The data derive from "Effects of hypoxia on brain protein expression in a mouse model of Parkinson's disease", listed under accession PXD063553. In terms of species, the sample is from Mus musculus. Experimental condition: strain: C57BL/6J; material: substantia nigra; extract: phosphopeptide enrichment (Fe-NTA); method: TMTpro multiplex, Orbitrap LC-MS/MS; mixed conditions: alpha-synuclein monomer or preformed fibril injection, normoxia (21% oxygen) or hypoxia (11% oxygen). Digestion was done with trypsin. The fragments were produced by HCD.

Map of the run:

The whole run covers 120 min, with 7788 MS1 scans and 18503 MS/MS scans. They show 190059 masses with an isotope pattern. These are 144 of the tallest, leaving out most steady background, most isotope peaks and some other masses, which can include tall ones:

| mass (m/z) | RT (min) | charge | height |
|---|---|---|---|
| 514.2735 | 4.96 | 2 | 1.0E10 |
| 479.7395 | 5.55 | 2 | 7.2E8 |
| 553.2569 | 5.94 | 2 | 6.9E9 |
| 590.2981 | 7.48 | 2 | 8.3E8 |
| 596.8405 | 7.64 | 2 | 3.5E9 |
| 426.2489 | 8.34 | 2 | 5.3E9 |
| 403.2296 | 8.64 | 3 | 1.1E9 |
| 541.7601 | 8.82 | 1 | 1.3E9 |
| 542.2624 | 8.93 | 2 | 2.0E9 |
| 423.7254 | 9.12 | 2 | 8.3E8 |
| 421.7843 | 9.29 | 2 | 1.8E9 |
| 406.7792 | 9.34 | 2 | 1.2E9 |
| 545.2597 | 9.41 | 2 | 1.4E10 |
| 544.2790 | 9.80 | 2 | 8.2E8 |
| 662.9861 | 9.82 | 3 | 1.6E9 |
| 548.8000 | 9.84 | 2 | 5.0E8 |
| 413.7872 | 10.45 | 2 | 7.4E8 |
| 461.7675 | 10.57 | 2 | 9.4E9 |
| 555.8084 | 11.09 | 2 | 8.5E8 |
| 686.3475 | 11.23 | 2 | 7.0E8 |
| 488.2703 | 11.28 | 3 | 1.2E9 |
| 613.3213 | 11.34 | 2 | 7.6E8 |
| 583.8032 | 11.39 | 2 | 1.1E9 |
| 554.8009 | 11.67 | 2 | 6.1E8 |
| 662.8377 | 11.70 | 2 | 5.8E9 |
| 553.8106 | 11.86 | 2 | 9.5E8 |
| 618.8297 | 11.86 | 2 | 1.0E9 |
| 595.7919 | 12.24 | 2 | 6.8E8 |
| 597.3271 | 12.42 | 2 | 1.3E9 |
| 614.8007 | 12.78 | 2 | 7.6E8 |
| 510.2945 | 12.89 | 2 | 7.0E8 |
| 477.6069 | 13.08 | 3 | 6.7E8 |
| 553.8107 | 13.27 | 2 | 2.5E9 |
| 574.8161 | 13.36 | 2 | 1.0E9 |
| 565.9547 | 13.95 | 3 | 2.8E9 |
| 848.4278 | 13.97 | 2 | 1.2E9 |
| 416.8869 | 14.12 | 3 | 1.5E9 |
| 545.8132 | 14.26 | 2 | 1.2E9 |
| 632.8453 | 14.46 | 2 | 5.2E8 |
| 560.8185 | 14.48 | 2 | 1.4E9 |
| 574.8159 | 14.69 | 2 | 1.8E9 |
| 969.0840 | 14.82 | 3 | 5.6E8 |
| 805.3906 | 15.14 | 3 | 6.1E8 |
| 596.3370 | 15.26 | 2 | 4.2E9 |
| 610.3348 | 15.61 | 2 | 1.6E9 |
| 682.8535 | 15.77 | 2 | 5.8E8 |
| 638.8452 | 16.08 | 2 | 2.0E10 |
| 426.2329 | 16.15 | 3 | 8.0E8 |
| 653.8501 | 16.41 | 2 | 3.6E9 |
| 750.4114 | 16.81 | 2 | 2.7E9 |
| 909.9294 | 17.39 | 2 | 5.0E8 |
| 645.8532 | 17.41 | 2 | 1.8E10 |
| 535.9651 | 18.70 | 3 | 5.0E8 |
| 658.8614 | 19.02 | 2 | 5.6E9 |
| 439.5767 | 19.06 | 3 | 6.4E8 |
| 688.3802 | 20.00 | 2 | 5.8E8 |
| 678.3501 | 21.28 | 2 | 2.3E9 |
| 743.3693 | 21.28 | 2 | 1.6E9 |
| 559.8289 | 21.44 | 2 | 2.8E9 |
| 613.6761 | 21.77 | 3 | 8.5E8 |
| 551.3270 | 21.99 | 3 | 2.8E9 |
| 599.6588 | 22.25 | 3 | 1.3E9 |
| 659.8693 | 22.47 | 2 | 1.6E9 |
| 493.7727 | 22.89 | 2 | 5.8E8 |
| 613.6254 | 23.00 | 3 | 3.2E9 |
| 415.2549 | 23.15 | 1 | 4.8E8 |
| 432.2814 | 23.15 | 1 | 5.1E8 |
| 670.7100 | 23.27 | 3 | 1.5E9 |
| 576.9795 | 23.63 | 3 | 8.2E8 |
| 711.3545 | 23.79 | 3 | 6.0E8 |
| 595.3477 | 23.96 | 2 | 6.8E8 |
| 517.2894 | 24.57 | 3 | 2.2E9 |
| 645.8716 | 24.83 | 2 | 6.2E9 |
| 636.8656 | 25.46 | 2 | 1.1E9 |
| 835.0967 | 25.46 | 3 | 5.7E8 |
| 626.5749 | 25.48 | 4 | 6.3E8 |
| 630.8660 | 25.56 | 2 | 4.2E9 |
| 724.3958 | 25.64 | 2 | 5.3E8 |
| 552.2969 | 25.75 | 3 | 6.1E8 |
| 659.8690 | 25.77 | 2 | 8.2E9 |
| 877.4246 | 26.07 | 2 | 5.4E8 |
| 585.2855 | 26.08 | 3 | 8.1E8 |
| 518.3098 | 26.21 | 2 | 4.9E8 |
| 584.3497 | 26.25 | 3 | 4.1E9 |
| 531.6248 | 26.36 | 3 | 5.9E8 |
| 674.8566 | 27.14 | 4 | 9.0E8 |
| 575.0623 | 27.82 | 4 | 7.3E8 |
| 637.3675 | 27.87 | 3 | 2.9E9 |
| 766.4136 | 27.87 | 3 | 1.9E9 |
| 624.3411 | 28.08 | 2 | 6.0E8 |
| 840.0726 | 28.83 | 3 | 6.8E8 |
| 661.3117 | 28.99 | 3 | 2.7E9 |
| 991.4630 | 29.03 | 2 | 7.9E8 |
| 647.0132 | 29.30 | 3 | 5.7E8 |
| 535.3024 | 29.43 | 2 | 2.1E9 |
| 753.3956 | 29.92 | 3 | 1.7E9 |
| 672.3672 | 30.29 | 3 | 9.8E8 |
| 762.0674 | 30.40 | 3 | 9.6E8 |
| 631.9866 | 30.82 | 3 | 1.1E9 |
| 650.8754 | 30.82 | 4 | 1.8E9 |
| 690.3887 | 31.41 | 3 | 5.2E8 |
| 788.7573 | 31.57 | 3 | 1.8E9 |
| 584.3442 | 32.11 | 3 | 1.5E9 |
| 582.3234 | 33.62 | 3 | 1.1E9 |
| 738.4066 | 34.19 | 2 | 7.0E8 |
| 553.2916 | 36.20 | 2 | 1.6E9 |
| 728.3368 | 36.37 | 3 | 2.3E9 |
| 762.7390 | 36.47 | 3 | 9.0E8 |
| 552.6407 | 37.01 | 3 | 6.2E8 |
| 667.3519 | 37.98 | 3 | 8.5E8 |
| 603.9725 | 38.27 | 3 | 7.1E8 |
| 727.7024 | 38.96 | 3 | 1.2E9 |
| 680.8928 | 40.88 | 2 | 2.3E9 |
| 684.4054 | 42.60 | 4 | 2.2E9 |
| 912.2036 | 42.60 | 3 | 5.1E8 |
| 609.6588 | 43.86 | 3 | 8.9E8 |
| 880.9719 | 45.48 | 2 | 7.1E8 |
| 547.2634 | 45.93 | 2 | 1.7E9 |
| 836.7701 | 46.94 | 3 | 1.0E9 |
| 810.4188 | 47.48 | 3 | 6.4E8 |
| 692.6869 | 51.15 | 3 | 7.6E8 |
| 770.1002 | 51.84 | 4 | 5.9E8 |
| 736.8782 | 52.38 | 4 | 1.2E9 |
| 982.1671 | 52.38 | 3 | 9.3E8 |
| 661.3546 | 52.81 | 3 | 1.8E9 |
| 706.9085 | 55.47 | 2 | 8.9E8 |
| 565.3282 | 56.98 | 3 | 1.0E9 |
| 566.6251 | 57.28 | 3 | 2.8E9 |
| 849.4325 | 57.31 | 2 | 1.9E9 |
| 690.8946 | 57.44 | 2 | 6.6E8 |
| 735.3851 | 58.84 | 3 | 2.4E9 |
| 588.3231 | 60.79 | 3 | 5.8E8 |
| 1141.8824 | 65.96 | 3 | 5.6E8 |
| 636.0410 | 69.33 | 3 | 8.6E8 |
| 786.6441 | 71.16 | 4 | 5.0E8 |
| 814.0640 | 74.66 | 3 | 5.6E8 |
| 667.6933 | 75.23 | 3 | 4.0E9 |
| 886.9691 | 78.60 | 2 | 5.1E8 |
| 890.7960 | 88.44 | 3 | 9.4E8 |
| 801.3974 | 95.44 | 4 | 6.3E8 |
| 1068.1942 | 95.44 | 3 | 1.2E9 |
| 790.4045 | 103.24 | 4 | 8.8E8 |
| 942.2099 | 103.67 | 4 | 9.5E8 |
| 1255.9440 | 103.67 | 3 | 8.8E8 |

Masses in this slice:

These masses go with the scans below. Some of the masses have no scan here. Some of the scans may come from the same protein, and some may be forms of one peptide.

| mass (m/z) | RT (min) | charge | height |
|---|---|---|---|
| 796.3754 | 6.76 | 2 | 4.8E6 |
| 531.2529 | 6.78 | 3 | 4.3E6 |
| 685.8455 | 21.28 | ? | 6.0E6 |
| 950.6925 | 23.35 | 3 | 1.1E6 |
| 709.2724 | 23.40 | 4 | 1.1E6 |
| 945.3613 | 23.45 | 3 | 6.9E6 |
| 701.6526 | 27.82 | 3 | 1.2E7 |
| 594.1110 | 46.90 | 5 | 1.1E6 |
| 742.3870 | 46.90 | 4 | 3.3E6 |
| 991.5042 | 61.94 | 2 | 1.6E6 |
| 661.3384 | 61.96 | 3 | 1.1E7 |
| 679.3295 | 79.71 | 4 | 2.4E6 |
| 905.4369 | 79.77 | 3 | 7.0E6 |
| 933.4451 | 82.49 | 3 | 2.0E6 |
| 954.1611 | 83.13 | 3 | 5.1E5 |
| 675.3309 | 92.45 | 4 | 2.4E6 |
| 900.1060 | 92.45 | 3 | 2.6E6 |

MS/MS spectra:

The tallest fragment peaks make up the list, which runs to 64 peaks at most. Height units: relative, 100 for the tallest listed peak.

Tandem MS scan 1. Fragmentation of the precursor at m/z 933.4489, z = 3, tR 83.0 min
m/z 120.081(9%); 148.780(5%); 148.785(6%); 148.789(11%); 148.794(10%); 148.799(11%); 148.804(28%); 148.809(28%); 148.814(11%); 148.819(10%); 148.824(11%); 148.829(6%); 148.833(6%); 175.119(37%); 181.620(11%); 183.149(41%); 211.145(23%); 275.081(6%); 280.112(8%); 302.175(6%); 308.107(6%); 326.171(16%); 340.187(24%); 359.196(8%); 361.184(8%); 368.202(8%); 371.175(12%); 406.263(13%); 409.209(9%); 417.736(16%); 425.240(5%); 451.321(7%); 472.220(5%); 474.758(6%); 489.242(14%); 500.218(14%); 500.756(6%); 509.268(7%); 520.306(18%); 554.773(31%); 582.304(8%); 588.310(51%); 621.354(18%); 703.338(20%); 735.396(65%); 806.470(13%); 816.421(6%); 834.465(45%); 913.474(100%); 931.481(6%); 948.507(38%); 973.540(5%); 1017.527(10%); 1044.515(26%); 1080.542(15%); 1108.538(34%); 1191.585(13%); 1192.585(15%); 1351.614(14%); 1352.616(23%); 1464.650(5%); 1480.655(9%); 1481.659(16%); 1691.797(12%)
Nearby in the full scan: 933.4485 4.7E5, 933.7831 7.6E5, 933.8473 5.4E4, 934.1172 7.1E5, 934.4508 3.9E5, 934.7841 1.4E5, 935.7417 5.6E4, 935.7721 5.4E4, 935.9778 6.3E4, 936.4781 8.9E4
Peptide call: (tmtpro)-TNTNVNC(cam)PIEC(cam)FMPLDVQADR 99%
Peak identities: 175.12 y1, 361.18 y3, 489.24 y4, 588.31 y5, 703.34 y6, 816.42 y7, 913.47 y8, 1044.52 y9, 1191.59 y10, 1351.61 y11, 1480.66 y12, 406.26 b1, 520.31 b2, 621.35 b3, 735.40 b4, 834.47 b5, 948.51 b6, 1108.54 b7, 472.22 y4-NH3, 931.48 b6-NH3, 806.47 a5, 1080.54 a7, 183.15 int(PI-CO), 211.15 int(PI), 275.08 int(NC(cam)), 280.11 int(C(cam)F-CO), 308.11 int(C(cam)F), 326.17 int(PLD), 340.19 int(PIE), 371.18 int(C(cam)PI), 425.24 int(PLDV), 500.22 int(C(cam)PIE), 120.08 imm(F), 1192.59 y10+i, 1481.66 y12+i

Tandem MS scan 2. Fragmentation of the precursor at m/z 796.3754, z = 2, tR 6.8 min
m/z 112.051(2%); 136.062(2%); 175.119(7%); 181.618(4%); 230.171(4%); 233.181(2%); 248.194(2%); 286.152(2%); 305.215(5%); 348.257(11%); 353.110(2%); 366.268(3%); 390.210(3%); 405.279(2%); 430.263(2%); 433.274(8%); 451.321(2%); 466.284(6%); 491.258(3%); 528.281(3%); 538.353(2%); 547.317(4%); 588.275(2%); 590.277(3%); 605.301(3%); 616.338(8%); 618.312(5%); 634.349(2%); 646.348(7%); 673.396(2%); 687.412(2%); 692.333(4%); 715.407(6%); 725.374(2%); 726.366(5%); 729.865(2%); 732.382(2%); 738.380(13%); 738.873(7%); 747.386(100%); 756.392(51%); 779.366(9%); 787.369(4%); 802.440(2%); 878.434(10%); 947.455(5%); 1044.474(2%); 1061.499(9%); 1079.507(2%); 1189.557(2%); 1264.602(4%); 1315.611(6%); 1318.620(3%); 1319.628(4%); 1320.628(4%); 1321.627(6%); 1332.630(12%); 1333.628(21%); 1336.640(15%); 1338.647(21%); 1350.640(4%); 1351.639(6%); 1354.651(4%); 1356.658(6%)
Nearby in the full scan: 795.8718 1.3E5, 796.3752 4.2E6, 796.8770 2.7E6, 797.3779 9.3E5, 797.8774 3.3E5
Peptide call: (tmtpro)-QNS(ph)VSSNTSQR 99%
Peak identities: 175.12 y1, 390.21 y3, 491.26 y4, 605.30 y5, 692.33 y6, 779.37 y7, 878.43 y8, 433.27 b1, 547.32 b2, 286.15 y2-NH3, 588.28 y5-NH3, 947.46 y9-H3PO4, 1061.50 y10-H3PO4, 616.34 b3-H3PO4, 715.41 b4-H3PO4, 802.44 b5-H3PO4, 405.28 a1, 747.39 p-H3PO4²⁺, 787.37 p-H2O²⁺, 305.22 intact tag

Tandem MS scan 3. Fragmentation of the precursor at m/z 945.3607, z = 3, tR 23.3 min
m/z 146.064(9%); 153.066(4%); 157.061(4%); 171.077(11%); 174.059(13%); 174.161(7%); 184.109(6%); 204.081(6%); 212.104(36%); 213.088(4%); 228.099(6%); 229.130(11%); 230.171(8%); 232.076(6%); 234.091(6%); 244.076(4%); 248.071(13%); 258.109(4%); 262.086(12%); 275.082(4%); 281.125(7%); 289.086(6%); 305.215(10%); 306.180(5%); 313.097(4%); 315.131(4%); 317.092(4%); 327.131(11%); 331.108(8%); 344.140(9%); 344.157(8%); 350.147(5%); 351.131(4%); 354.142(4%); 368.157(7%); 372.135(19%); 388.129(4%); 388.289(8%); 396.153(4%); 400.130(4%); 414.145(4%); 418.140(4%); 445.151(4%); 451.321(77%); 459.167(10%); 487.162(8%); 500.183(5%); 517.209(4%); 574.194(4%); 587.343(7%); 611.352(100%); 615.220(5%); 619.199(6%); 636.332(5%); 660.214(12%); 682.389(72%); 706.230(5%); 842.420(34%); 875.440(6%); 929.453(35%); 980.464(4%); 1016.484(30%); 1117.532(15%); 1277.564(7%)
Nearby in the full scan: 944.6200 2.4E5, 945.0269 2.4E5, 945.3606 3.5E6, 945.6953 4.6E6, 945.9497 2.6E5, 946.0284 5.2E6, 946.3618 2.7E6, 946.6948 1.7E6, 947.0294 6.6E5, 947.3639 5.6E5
Peptide call: (ac)-MDPNC(cam)SC(cam)STGGSC(cam)TC(cam)TSSC(cam)AC(cam)K(tmtpro) 99%
Peak identities: 451.32 y1, 611.35 y2, 306.18 y2²⁺, 682.39 y3, 842.42 y4, 929.45 y5, 1016.48 y6, 1117.53 y7, 1277.56 y8, 174.06 b1, 289.09 b2, 500.18 b4, 660.21 b5, 146.06 a1, 184.11 int(PN-CO), 204.08 int(C(cam)A-CO), 212.10 int(PN), 213.09 int(DP), 232.08 int(C(cam)A), 234.09 int(C(cam)T-CO), 244.08 int(C(cam)T-H2O), 248.07 int(C(cam)S), 262.09 int(C(cam)T), 275.08 int(NC(cam)), 327.13 int(DPN), 372.14 int(PNC(cam)), 459.17 int(PNC(cam)S), 487.16 int(DPNC(cam)), 619.20 int(PNC(cam)SC(cam)), 706.23 int(PNC(cam)SC(cam)S), 305.22 intact tag

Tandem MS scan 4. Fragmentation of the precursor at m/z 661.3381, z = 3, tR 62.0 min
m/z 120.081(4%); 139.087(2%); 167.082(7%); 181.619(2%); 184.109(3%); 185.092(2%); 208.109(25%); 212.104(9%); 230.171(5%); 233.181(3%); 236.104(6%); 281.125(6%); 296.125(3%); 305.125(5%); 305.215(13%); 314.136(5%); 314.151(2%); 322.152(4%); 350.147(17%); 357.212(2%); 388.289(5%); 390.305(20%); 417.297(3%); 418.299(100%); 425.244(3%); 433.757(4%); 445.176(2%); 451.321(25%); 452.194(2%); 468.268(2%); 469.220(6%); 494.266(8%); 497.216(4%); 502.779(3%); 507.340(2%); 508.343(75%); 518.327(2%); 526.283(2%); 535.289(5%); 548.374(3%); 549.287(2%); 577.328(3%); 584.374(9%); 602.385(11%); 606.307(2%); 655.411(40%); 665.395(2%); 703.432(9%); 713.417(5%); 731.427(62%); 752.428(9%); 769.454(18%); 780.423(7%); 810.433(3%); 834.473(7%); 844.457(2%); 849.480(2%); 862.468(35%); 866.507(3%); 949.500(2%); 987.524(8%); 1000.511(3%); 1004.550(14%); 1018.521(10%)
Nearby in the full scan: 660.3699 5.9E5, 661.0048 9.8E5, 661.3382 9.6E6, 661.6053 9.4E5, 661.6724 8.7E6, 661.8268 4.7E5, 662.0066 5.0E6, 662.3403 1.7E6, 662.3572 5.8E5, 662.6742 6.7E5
Peptide call: (tmtpro)-IPSEMSS(ph)PNFGK(tmtpro) 99%
Peak identities: 451.32 y1, 508.34 y2, 655.41 y3, 769.45 y4, 866.51 y5, 433.76 y5²⁺, 418.30 b1, 602.39 b3, 731.43 b4, 862.47 b5, 949.50 b6, 752.43 y4-NH3, 849.48 y5-NH3, 425.24 y5-NH3²⁺, 468.27 y6-H3PO4²⁺, 584.37 b3-H2O, 713.42 b4-H2O, 844.46 b5-H2O, 1018.52 b7-H3PO4, 390.31 a1, 703.43 a4, 834.47 a5, 167.08 int(PS-H2O), 184.11 int(PN-CO), 185.09 int(PS), 212.10 int(PN), 296.13 int(PSE-H2O), 314.14 int(PSE), 445.18 int(PSEM), 120.08 imm(F), 305.22 intact tag

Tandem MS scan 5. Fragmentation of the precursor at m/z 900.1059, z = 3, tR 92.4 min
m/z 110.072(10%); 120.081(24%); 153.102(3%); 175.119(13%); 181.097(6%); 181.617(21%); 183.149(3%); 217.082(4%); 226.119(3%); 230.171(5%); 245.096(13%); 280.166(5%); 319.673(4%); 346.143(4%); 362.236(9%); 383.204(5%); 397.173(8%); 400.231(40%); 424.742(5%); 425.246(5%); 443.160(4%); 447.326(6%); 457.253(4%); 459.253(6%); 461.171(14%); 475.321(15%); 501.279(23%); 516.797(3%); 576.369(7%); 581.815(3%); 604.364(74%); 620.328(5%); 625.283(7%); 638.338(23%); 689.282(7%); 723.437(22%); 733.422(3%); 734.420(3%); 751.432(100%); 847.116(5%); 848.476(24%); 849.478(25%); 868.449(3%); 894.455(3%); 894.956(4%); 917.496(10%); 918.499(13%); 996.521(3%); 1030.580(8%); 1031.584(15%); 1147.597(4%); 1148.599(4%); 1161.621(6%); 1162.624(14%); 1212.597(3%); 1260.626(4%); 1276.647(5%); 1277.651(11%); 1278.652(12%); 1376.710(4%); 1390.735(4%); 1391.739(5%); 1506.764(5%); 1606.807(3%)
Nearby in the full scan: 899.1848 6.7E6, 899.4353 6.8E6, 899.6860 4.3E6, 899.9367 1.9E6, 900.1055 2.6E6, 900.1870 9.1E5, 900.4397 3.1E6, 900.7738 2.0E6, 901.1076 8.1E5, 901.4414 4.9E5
Peptide call: (tmtpro)-GLEFPMTDLDM(ox)LS(ph)PIHTPQR 98%
Peak identities: 175.12 y1, 400.23 y3, 501.28 y4, 638.34 y5, 319.67 y5²⁺, 424.74 y7²⁺, 362.24 b1, 475.32 b2, 604.36 b3, 751.43 b4, 383.20 y3-NH3, 620.33 y5-H2O, 917.50 y8-H3PO4, 459.25 y8-H3PO4²⁺, 1030.58 y9-H3PO4, 733.42 b4-H2O, 447.33 a2, 576.37 a3, 723.44 a4, 217.08 int(TD), 226.12 int(PQ), 110.07 imm(H), 120.08 imm(F), 425.25 y7²⁺+i

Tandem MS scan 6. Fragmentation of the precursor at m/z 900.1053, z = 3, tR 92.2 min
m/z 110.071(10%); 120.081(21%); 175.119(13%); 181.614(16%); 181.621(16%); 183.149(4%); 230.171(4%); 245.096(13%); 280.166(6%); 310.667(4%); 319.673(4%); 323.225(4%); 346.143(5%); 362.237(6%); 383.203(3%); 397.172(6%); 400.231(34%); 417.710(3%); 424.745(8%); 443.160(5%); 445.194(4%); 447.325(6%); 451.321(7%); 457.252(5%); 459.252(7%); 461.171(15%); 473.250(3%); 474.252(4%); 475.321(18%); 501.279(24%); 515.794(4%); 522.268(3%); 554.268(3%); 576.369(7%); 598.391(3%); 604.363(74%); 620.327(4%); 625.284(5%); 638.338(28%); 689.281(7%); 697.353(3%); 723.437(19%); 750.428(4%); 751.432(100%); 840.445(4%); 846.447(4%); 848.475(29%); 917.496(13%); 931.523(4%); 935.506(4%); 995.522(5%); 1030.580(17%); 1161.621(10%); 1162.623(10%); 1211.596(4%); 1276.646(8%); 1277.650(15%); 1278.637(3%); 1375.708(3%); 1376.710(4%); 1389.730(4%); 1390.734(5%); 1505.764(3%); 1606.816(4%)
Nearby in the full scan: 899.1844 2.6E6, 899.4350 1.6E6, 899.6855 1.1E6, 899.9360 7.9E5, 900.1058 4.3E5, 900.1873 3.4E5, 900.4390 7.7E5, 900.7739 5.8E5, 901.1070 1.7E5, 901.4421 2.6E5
The same precursor as scan 5 and at about the same time. A modification may sit on another residue here, which would move the fragments between the two sites. Shared peaks include that scan's b3, b4, y1, y3, y4, y5, y5²⁺ and y7²⁺.
Peptide call: (tmtpro)-GLEFPM(ox)TDLDMLS(ph)PIHTPQR 99%
Peak identities: 175.12 y1, 400.23 y3, 501.28 y4, 638.34 y5, 319.67 y5²⁺, 424.75 y7²⁺, 362.24 b1, 475.32 b2, 604.36 b3, 751.43 b4, 995.52 b6, 1211.60 b8, 383.20 y3-NH3, 620.33 y5-H2O, 310.67 y5-H2O²⁺, 917.50 y8-H3PO4, 459.25 y8-H3PO4²⁺, 1030.58 y9-H3PO4, 515.79 y9-H3PO4²⁺, 1161.62 y10-H3PO4, 1276.65 y11-H3PO4, 1389.73 y12-H3PO4, 931.52 b6-CH4SO, 1375.71 b10-CH4SO, 447.33 a2, 576.37 a3, 723.44 a4, 245.10 int(PM(ox)), 346.14 int(PM(ox)T), 445.19 int(TDLD), 461.17 int(PM(ox)TD), 689.28 int(PM(ox)TDLD), 110.07 imm(H), 120.08 imm(F), 1162.62 y10-H3PO4+i, 1376.71 b10-CH4SO+i, 1390.73 y12-H3PO4+i

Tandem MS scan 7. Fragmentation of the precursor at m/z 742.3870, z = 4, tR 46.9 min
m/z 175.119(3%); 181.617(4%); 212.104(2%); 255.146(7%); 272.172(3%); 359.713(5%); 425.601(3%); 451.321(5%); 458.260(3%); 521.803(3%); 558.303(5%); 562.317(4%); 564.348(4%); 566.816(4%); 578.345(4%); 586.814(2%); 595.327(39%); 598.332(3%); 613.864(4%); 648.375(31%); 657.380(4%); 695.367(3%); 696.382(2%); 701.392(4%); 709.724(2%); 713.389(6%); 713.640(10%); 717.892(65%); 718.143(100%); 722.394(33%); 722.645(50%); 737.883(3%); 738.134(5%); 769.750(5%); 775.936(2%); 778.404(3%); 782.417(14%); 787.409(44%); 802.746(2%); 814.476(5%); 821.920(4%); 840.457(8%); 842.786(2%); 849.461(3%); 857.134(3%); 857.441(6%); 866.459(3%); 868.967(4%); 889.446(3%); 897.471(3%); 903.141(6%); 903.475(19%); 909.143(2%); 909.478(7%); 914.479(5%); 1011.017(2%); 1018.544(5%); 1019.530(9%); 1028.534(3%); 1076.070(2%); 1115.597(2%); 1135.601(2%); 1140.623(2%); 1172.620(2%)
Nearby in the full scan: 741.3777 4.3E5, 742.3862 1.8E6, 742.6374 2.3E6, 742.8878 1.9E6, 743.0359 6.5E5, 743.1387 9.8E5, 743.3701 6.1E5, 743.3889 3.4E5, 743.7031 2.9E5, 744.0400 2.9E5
Peptide call: (tmtpro)-AADRLPNLAS(ph)PSAEGPPRPSPGTAPR 98%
Peak identities: 175.12 y1, 272.17 y2, 598.33 y6, 782.42 y8, 566.82 y11²⁺, 595.33 y12²⁺, 695.37 y14²⁺, 787.41 y16²⁺, 562.32 b3, 359.71 b4²⁺, 521.80 b7²⁺, 578.35 b8²⁺, 613.86 b9²⁺, 889.45 b14²⁺, 255.15 y2-NH3, 1018.54 y10-NH3, 1115.60 y11-NH3, 558.30 y11-NH3²⁺, 1172.62 y12-NH3, 586.81 y12-NH3²⁺, 778.40 y16-H2O²⁺, 821.92 y17-H3PO4²⁺, 857.44 y18-H3PO4²⁺, 1019.53 y21-H3PO4²⁺, 1076.07 y22-H3PO4²⁺, 701.39 b4-NH3, 814.48 b5-NH3, 648.38 b10-H3PO4²⁺, 775.94 b13-H3PO4²⁺, 840.46 b14-H3PO4²⁺, 868.97 b15-H3PO4²⁺, 717.89 p-H3PO4⁴⁺, 737.88 p-H2O⁴⁺, 738.13 p-NH3⁴⁺, 212.10 int(PN), 718.14 p-H3PO4⁴⁺+i

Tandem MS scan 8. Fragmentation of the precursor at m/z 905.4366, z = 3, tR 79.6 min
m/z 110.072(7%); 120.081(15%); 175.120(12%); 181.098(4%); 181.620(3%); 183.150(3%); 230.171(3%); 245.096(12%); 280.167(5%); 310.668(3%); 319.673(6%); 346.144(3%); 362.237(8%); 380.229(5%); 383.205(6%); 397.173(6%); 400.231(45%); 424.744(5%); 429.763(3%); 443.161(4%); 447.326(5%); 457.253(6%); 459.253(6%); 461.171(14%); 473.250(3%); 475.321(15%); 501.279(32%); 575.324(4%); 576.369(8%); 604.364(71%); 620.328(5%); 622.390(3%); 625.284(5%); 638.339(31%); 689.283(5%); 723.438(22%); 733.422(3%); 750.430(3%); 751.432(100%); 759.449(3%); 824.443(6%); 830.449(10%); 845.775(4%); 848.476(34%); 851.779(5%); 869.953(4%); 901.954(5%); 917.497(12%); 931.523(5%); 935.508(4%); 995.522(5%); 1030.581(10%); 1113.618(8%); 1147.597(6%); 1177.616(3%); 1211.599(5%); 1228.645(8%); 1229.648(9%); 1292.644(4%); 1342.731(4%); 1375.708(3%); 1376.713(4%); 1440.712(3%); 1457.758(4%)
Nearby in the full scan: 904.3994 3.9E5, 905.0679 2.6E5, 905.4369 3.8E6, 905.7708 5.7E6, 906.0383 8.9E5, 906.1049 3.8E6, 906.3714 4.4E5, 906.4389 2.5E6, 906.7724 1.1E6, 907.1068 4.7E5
Relative to scan 5, the neutral mass is about 15.99 Da heavier. Shared peaks include scan 5's b3, b4, y1, y3, y4, y5, y5²⁺ and y7²⁺.
Peptide call: (tmtpro)-GLEFPM(ox)TDLDM(ox)LS(ph)PIHTPQR 98%
Peak identities: 175.12 y1, 400.23 y3, 501.28 y4, 638.34 y5, 319.67 y5²⁺, 424.74 y7²⁺, 362.24 b1, 475.32 b2, 604.36 b3, 751.43 b4, 995.52 b6, 1211.60 b8, 383.21 y3-NH3, 620.33 y5-H2O, 310.67 y5-H2O²⁺, 917.50 y8-H3PO4, 459.25 y8-H3PO4²⁺, 1030.58 y9-H3PO4, 1177.62 y10-H3PO4, 1292.64 y11-H3PO4, 733.42 b4-H2O, 931.52 b6-CH4SO, 1147.60 b8-CH4SO, 1375.71 b10-CH4SO, 447.33 a2, 576.37 a3, 723.44 a4, 245.10 int(PM(ox)), 346.14 int(PM(ox)T), 461.17 int(PM(ox)TD), 689.28 int(PM(ox)TDLD), 110.07 imm(H), 120.08 imm(F), 1376.71 b10-CH4SO+i

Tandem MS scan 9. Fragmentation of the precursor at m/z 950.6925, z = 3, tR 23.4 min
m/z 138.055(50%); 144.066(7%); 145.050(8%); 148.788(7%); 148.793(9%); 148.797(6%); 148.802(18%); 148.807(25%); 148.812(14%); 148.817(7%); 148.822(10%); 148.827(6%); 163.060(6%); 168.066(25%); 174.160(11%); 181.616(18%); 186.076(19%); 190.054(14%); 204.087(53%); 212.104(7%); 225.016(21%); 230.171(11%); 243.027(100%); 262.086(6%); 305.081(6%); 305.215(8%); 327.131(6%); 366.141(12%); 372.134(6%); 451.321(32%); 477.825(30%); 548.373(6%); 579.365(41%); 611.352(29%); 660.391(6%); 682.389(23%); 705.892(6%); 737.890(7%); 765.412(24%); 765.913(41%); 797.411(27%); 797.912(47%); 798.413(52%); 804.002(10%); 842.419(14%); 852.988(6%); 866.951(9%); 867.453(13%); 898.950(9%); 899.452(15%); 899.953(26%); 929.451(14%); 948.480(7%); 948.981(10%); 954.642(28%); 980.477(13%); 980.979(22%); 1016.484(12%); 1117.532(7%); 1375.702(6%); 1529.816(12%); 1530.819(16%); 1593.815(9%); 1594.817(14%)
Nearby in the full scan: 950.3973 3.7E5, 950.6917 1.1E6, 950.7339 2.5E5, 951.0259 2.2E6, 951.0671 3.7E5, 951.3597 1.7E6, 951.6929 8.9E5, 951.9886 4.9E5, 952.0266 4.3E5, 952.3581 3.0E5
Compared with scan 3, this peptide measures about 16.00 Da heavier. The peaks in common include scan 3's y1, y2, y3, y4, y5, y6 and y7. Shifted by that mass: that scan's b1 to 190.05, b2 to 305.08.
Peptide call: (ac)-M(ox)DPNC(cam)SC(cam)STGGSC(cam)TC(cam)TSSC(cam)AC(cam)K(tmtpro) 90%
Peak identities: 451.32 y1, 611.35 y2, 682.39 y3, 842.42 y4, 929.45 y5, 1016.48 y6, 1117.53 y7, 190.05 b1, 305.08 b2, 305.22 intact tag

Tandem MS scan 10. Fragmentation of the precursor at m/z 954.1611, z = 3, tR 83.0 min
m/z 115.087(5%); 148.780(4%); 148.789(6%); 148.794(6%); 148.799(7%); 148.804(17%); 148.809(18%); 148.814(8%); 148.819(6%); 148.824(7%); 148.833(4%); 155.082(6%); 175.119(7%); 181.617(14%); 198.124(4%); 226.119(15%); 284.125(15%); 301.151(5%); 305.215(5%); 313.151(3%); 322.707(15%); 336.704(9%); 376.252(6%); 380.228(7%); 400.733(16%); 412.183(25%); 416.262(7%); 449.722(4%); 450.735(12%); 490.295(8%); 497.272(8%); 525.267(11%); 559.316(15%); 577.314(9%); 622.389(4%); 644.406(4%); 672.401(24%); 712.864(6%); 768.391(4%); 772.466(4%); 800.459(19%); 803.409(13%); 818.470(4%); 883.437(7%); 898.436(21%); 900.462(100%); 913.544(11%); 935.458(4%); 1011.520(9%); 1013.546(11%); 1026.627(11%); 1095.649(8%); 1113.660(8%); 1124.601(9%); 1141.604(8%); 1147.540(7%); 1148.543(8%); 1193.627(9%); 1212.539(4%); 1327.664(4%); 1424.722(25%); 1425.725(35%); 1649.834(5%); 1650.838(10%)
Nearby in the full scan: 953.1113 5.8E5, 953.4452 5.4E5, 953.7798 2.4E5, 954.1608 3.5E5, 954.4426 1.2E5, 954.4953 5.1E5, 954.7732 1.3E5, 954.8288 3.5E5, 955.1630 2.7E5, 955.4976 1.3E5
Peptide call: (tmtpro)-ANS(ph)LQLLSPQPGEQLPPEMTVAR 99%
Peak identities: 175.12 y1, 577.31 y5, 803.41 y7, 900.46 y8, 450.74 y8²⁺, 1013.55 y9, 1141.60 y10, 1327.66 y12, 1424.72 y13, 712.86 y13²⁺, 1649.83 y15, 376.25 b1, 490.30 b2, 898.44 b5, 1011.52 b6, 1124.60 b7, 883.44 y8-NH3, 559.32 b3-H3PO4, 672.40 b4-H3PO4, 800.46 b5-H3PO4, 913.54 b6-H3PO4, 1026.63 b7-H3PO4, 1113.66 b8-H3PO4, 1193.63 b8-H2O, 155.08 int(PG), 198.12 int(PQ-CO), 226.12 int(PQ), 284.13 int(PGE), 313.15 int(SPQ), 412.18 int(QPGE), 525.27 int(PGEQL), 305.22 intact tag, 1425.73 y13+i, 1650.84 y15+i

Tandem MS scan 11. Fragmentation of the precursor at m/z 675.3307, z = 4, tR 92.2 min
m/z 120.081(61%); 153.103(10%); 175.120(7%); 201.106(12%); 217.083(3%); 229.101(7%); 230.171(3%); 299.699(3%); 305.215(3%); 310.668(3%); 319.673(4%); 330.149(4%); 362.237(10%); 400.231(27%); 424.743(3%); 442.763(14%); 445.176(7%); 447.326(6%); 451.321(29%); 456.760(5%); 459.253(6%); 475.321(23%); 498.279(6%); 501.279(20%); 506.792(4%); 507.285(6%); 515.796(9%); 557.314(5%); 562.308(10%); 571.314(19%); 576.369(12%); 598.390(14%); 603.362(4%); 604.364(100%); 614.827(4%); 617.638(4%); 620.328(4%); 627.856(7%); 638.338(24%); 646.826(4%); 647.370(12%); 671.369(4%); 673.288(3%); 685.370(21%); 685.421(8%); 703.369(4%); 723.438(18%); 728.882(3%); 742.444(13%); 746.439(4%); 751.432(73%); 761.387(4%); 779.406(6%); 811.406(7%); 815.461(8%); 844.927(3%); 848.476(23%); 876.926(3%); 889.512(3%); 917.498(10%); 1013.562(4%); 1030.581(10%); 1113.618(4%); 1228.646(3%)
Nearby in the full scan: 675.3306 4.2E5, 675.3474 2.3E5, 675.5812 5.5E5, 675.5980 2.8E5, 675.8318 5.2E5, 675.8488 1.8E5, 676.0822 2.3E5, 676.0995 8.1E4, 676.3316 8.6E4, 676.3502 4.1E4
Same neutral mass as scan 6, at another charge and at about the same time. A modification may sit on another residue here, which would move the fragments between the two sites. Shared peaks include scan 6's b3, b4, y1, y3, y4, y5, y5²⁺ and y7²⁺.
Peptide call: (tmtpro)-GLEFPMTDLDM(ox)LS(ph)PIHTPQR 98%
Peak identities: 175.12 y1, 400.23 y3, 501.28 y4, 638.34 y5, 319.67 y5²⁺, 424.74 y7²⁺, 362.24 b1, 475.32 b2, 604.36 b3, 751.43 b4, 620.33 y5-H2O, 310.67 y5-H2O²⁺, 917.50 y8-H3PO4, 459.25 y8-H3PO4²⁺, 1030.58 y9-H3PO4, 515.80 y9-H3PO4²⁺, 646.83 y11-H3PO4²⁺, 703.37 y12-H3PO4²⁺, 811.41 y14-H3PO4²⁺, 876.93 y15-H3PO4²⁺, 447.33 a2, 576.37 a3, 723.44 a4, 201.11 int(PM-CO), 217.08 int(TD), 229.10 int(PM), 330.15 int(PMT), 445.18 int(PMTD), 673.29 int(PMTDLD), 120.08 imm(F), 305.22 intact tag

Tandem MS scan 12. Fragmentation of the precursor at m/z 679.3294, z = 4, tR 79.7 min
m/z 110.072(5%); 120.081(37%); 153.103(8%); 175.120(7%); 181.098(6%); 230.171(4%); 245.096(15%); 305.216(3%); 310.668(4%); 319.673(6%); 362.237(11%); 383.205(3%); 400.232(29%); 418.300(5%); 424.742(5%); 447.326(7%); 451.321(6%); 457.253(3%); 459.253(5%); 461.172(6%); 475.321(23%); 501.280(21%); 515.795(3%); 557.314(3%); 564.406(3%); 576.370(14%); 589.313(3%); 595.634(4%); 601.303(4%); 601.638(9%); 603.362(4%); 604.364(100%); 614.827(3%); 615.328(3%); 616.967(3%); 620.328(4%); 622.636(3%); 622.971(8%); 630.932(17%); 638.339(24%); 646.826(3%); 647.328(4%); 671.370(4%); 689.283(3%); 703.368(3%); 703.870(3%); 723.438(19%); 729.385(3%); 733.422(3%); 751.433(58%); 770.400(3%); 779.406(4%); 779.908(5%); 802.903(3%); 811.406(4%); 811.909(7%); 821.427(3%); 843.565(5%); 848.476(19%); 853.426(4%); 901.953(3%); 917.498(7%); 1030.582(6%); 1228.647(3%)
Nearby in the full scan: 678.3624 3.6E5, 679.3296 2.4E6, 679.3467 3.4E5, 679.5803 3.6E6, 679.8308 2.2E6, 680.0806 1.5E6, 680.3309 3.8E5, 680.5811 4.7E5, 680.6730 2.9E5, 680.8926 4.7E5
Same neutral mass as scan 8, at another charge and at about the same time. Recurring here: that scan's b3, b4, y1, y3, y4, y5, y5²⁺ and y7²⁺.
Peptide call: (tmtpro)-GLEFPM(ox)TDLDM(ox)LS(ph)PIHTPQR 99%
Peak identities: 175.12 y1, 400.23 y3, 501.28 y4, 638.34 y5, 319.67 y5²⁺, 424.74 y7²⁺, 362.24 b1, 475.32 b2, 604.36 b3, 751.43 b4, 383.21 y3-NH3, 620.33 y5-H2O, 310.67 y5-H2O²⁺, 917.50 y8-H3PO4, 459.25 y8-H3PO4²⁺, 1030.58 y9-H3PO4, 515.80 y9-H3PO4²⁺, 589.31 y10-H3PO4²⁺, 646.83 y11-H3PO4²⁺, 703.37 y12-H3PO4²⁺, 811.41 y14-H3PO4²⁺, 733.42 b4-H2O, 447.33 a2, 576.37 a3, 723.44 a4, 245.10 int(PM(ox)), 461.17 int(PM(ox)TD), 689.28 int(PM(ox)TDLD), 110.07 imm(H), 120.08 imm(F), 305.22 intact tag, 647.33 y11-H3PO4²⁺+i, 703.87 y12-H3PO4²⁺+i, 811.91 y14-H3PO4²⁺+i

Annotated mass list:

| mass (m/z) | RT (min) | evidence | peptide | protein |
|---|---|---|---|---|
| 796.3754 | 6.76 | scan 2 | (tmtpro)-QNS(ph)VSSNTSQR | Tom1 |
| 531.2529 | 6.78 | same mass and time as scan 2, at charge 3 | (tmtpro)-QNS(ph)VSSNTSQR | Tom1 |
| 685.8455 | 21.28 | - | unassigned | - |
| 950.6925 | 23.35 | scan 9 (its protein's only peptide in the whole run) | (ac)-M(ox)DPNC(cam)SC(cam)STGGSC(cam)TC(cam)TSSC(cam)AC(cam)K(tmtpro) | Mt1 (rests on one peptide) |
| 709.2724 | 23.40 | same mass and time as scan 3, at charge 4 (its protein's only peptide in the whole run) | (ac)-MDPNC(cam)SC(cam)STGGSC(cam)TC(cam)TSSC(cam)AC(cam)K(tmtpro) | Mt1 (rests on one peptide) |
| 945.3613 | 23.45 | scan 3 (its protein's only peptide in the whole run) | (ac)-MDPNC(cam)SC(cam)STGGSC(cam)TC(cam)TSSC(cam)AC(cam)K(tmtpro) | Mt1 (rests on one peptide) |
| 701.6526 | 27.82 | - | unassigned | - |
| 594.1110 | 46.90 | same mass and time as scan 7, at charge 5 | (tmtpro)-AADRLPNLAS(ph)PSAEGPPRPSPGTAPR | Tom1 |
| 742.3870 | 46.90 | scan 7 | (tmtpro)-AADRLPNLAS(ph)PSAEGPPRPSPGTAPR | Tom1 |
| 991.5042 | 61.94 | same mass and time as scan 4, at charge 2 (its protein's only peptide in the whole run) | (tmtpro)-IPSEMSS(ph)PNFGK(tmtpro) | Slc6a15 (rests on one peptide) |
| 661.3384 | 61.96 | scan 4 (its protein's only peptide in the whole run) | (tmtpro)-IPSEMSS(ph)PNFGK(tmtpro) | Slc6a15 (rests on one peptide) |
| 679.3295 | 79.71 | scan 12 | (tmtpro)-GLEFPM(ox)TDLDM(ox)LS(ph)PIHTPQR | Tom1 |
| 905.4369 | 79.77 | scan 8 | (tmtpro)-GLEFPM(ox)TDLDM(ox)LS(ph)PIHTPQR | Tom1 |
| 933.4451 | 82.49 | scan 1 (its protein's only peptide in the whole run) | (tmtpro)-TNTNVNC(cam)PIEC(cam)FMPLDVQADR | Fn1 (rests on one peptide) |
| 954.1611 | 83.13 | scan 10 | (tmtpro)-ANS(ph)LQLLSPQPGEQLPPEMTVAR | Cdkl5 |
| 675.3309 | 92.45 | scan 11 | (tmtpro)-GLEFPMTDLDM(ox)LS(ph)PIHTPQR | Tom1 |
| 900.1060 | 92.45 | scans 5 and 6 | (tmtpro)-GLEFPM(ox)TDLDMLS(ph)PIHTPQR | Tom1 |

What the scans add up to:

- Scans 2, 5, 6, 7, 8, 11 and 12: 3 peptides of Target of Myb1 membrane trafficking protein (Tom1, O88746). These scans cover residues 148-167, 178-188 and 453-478 of its 492 residues.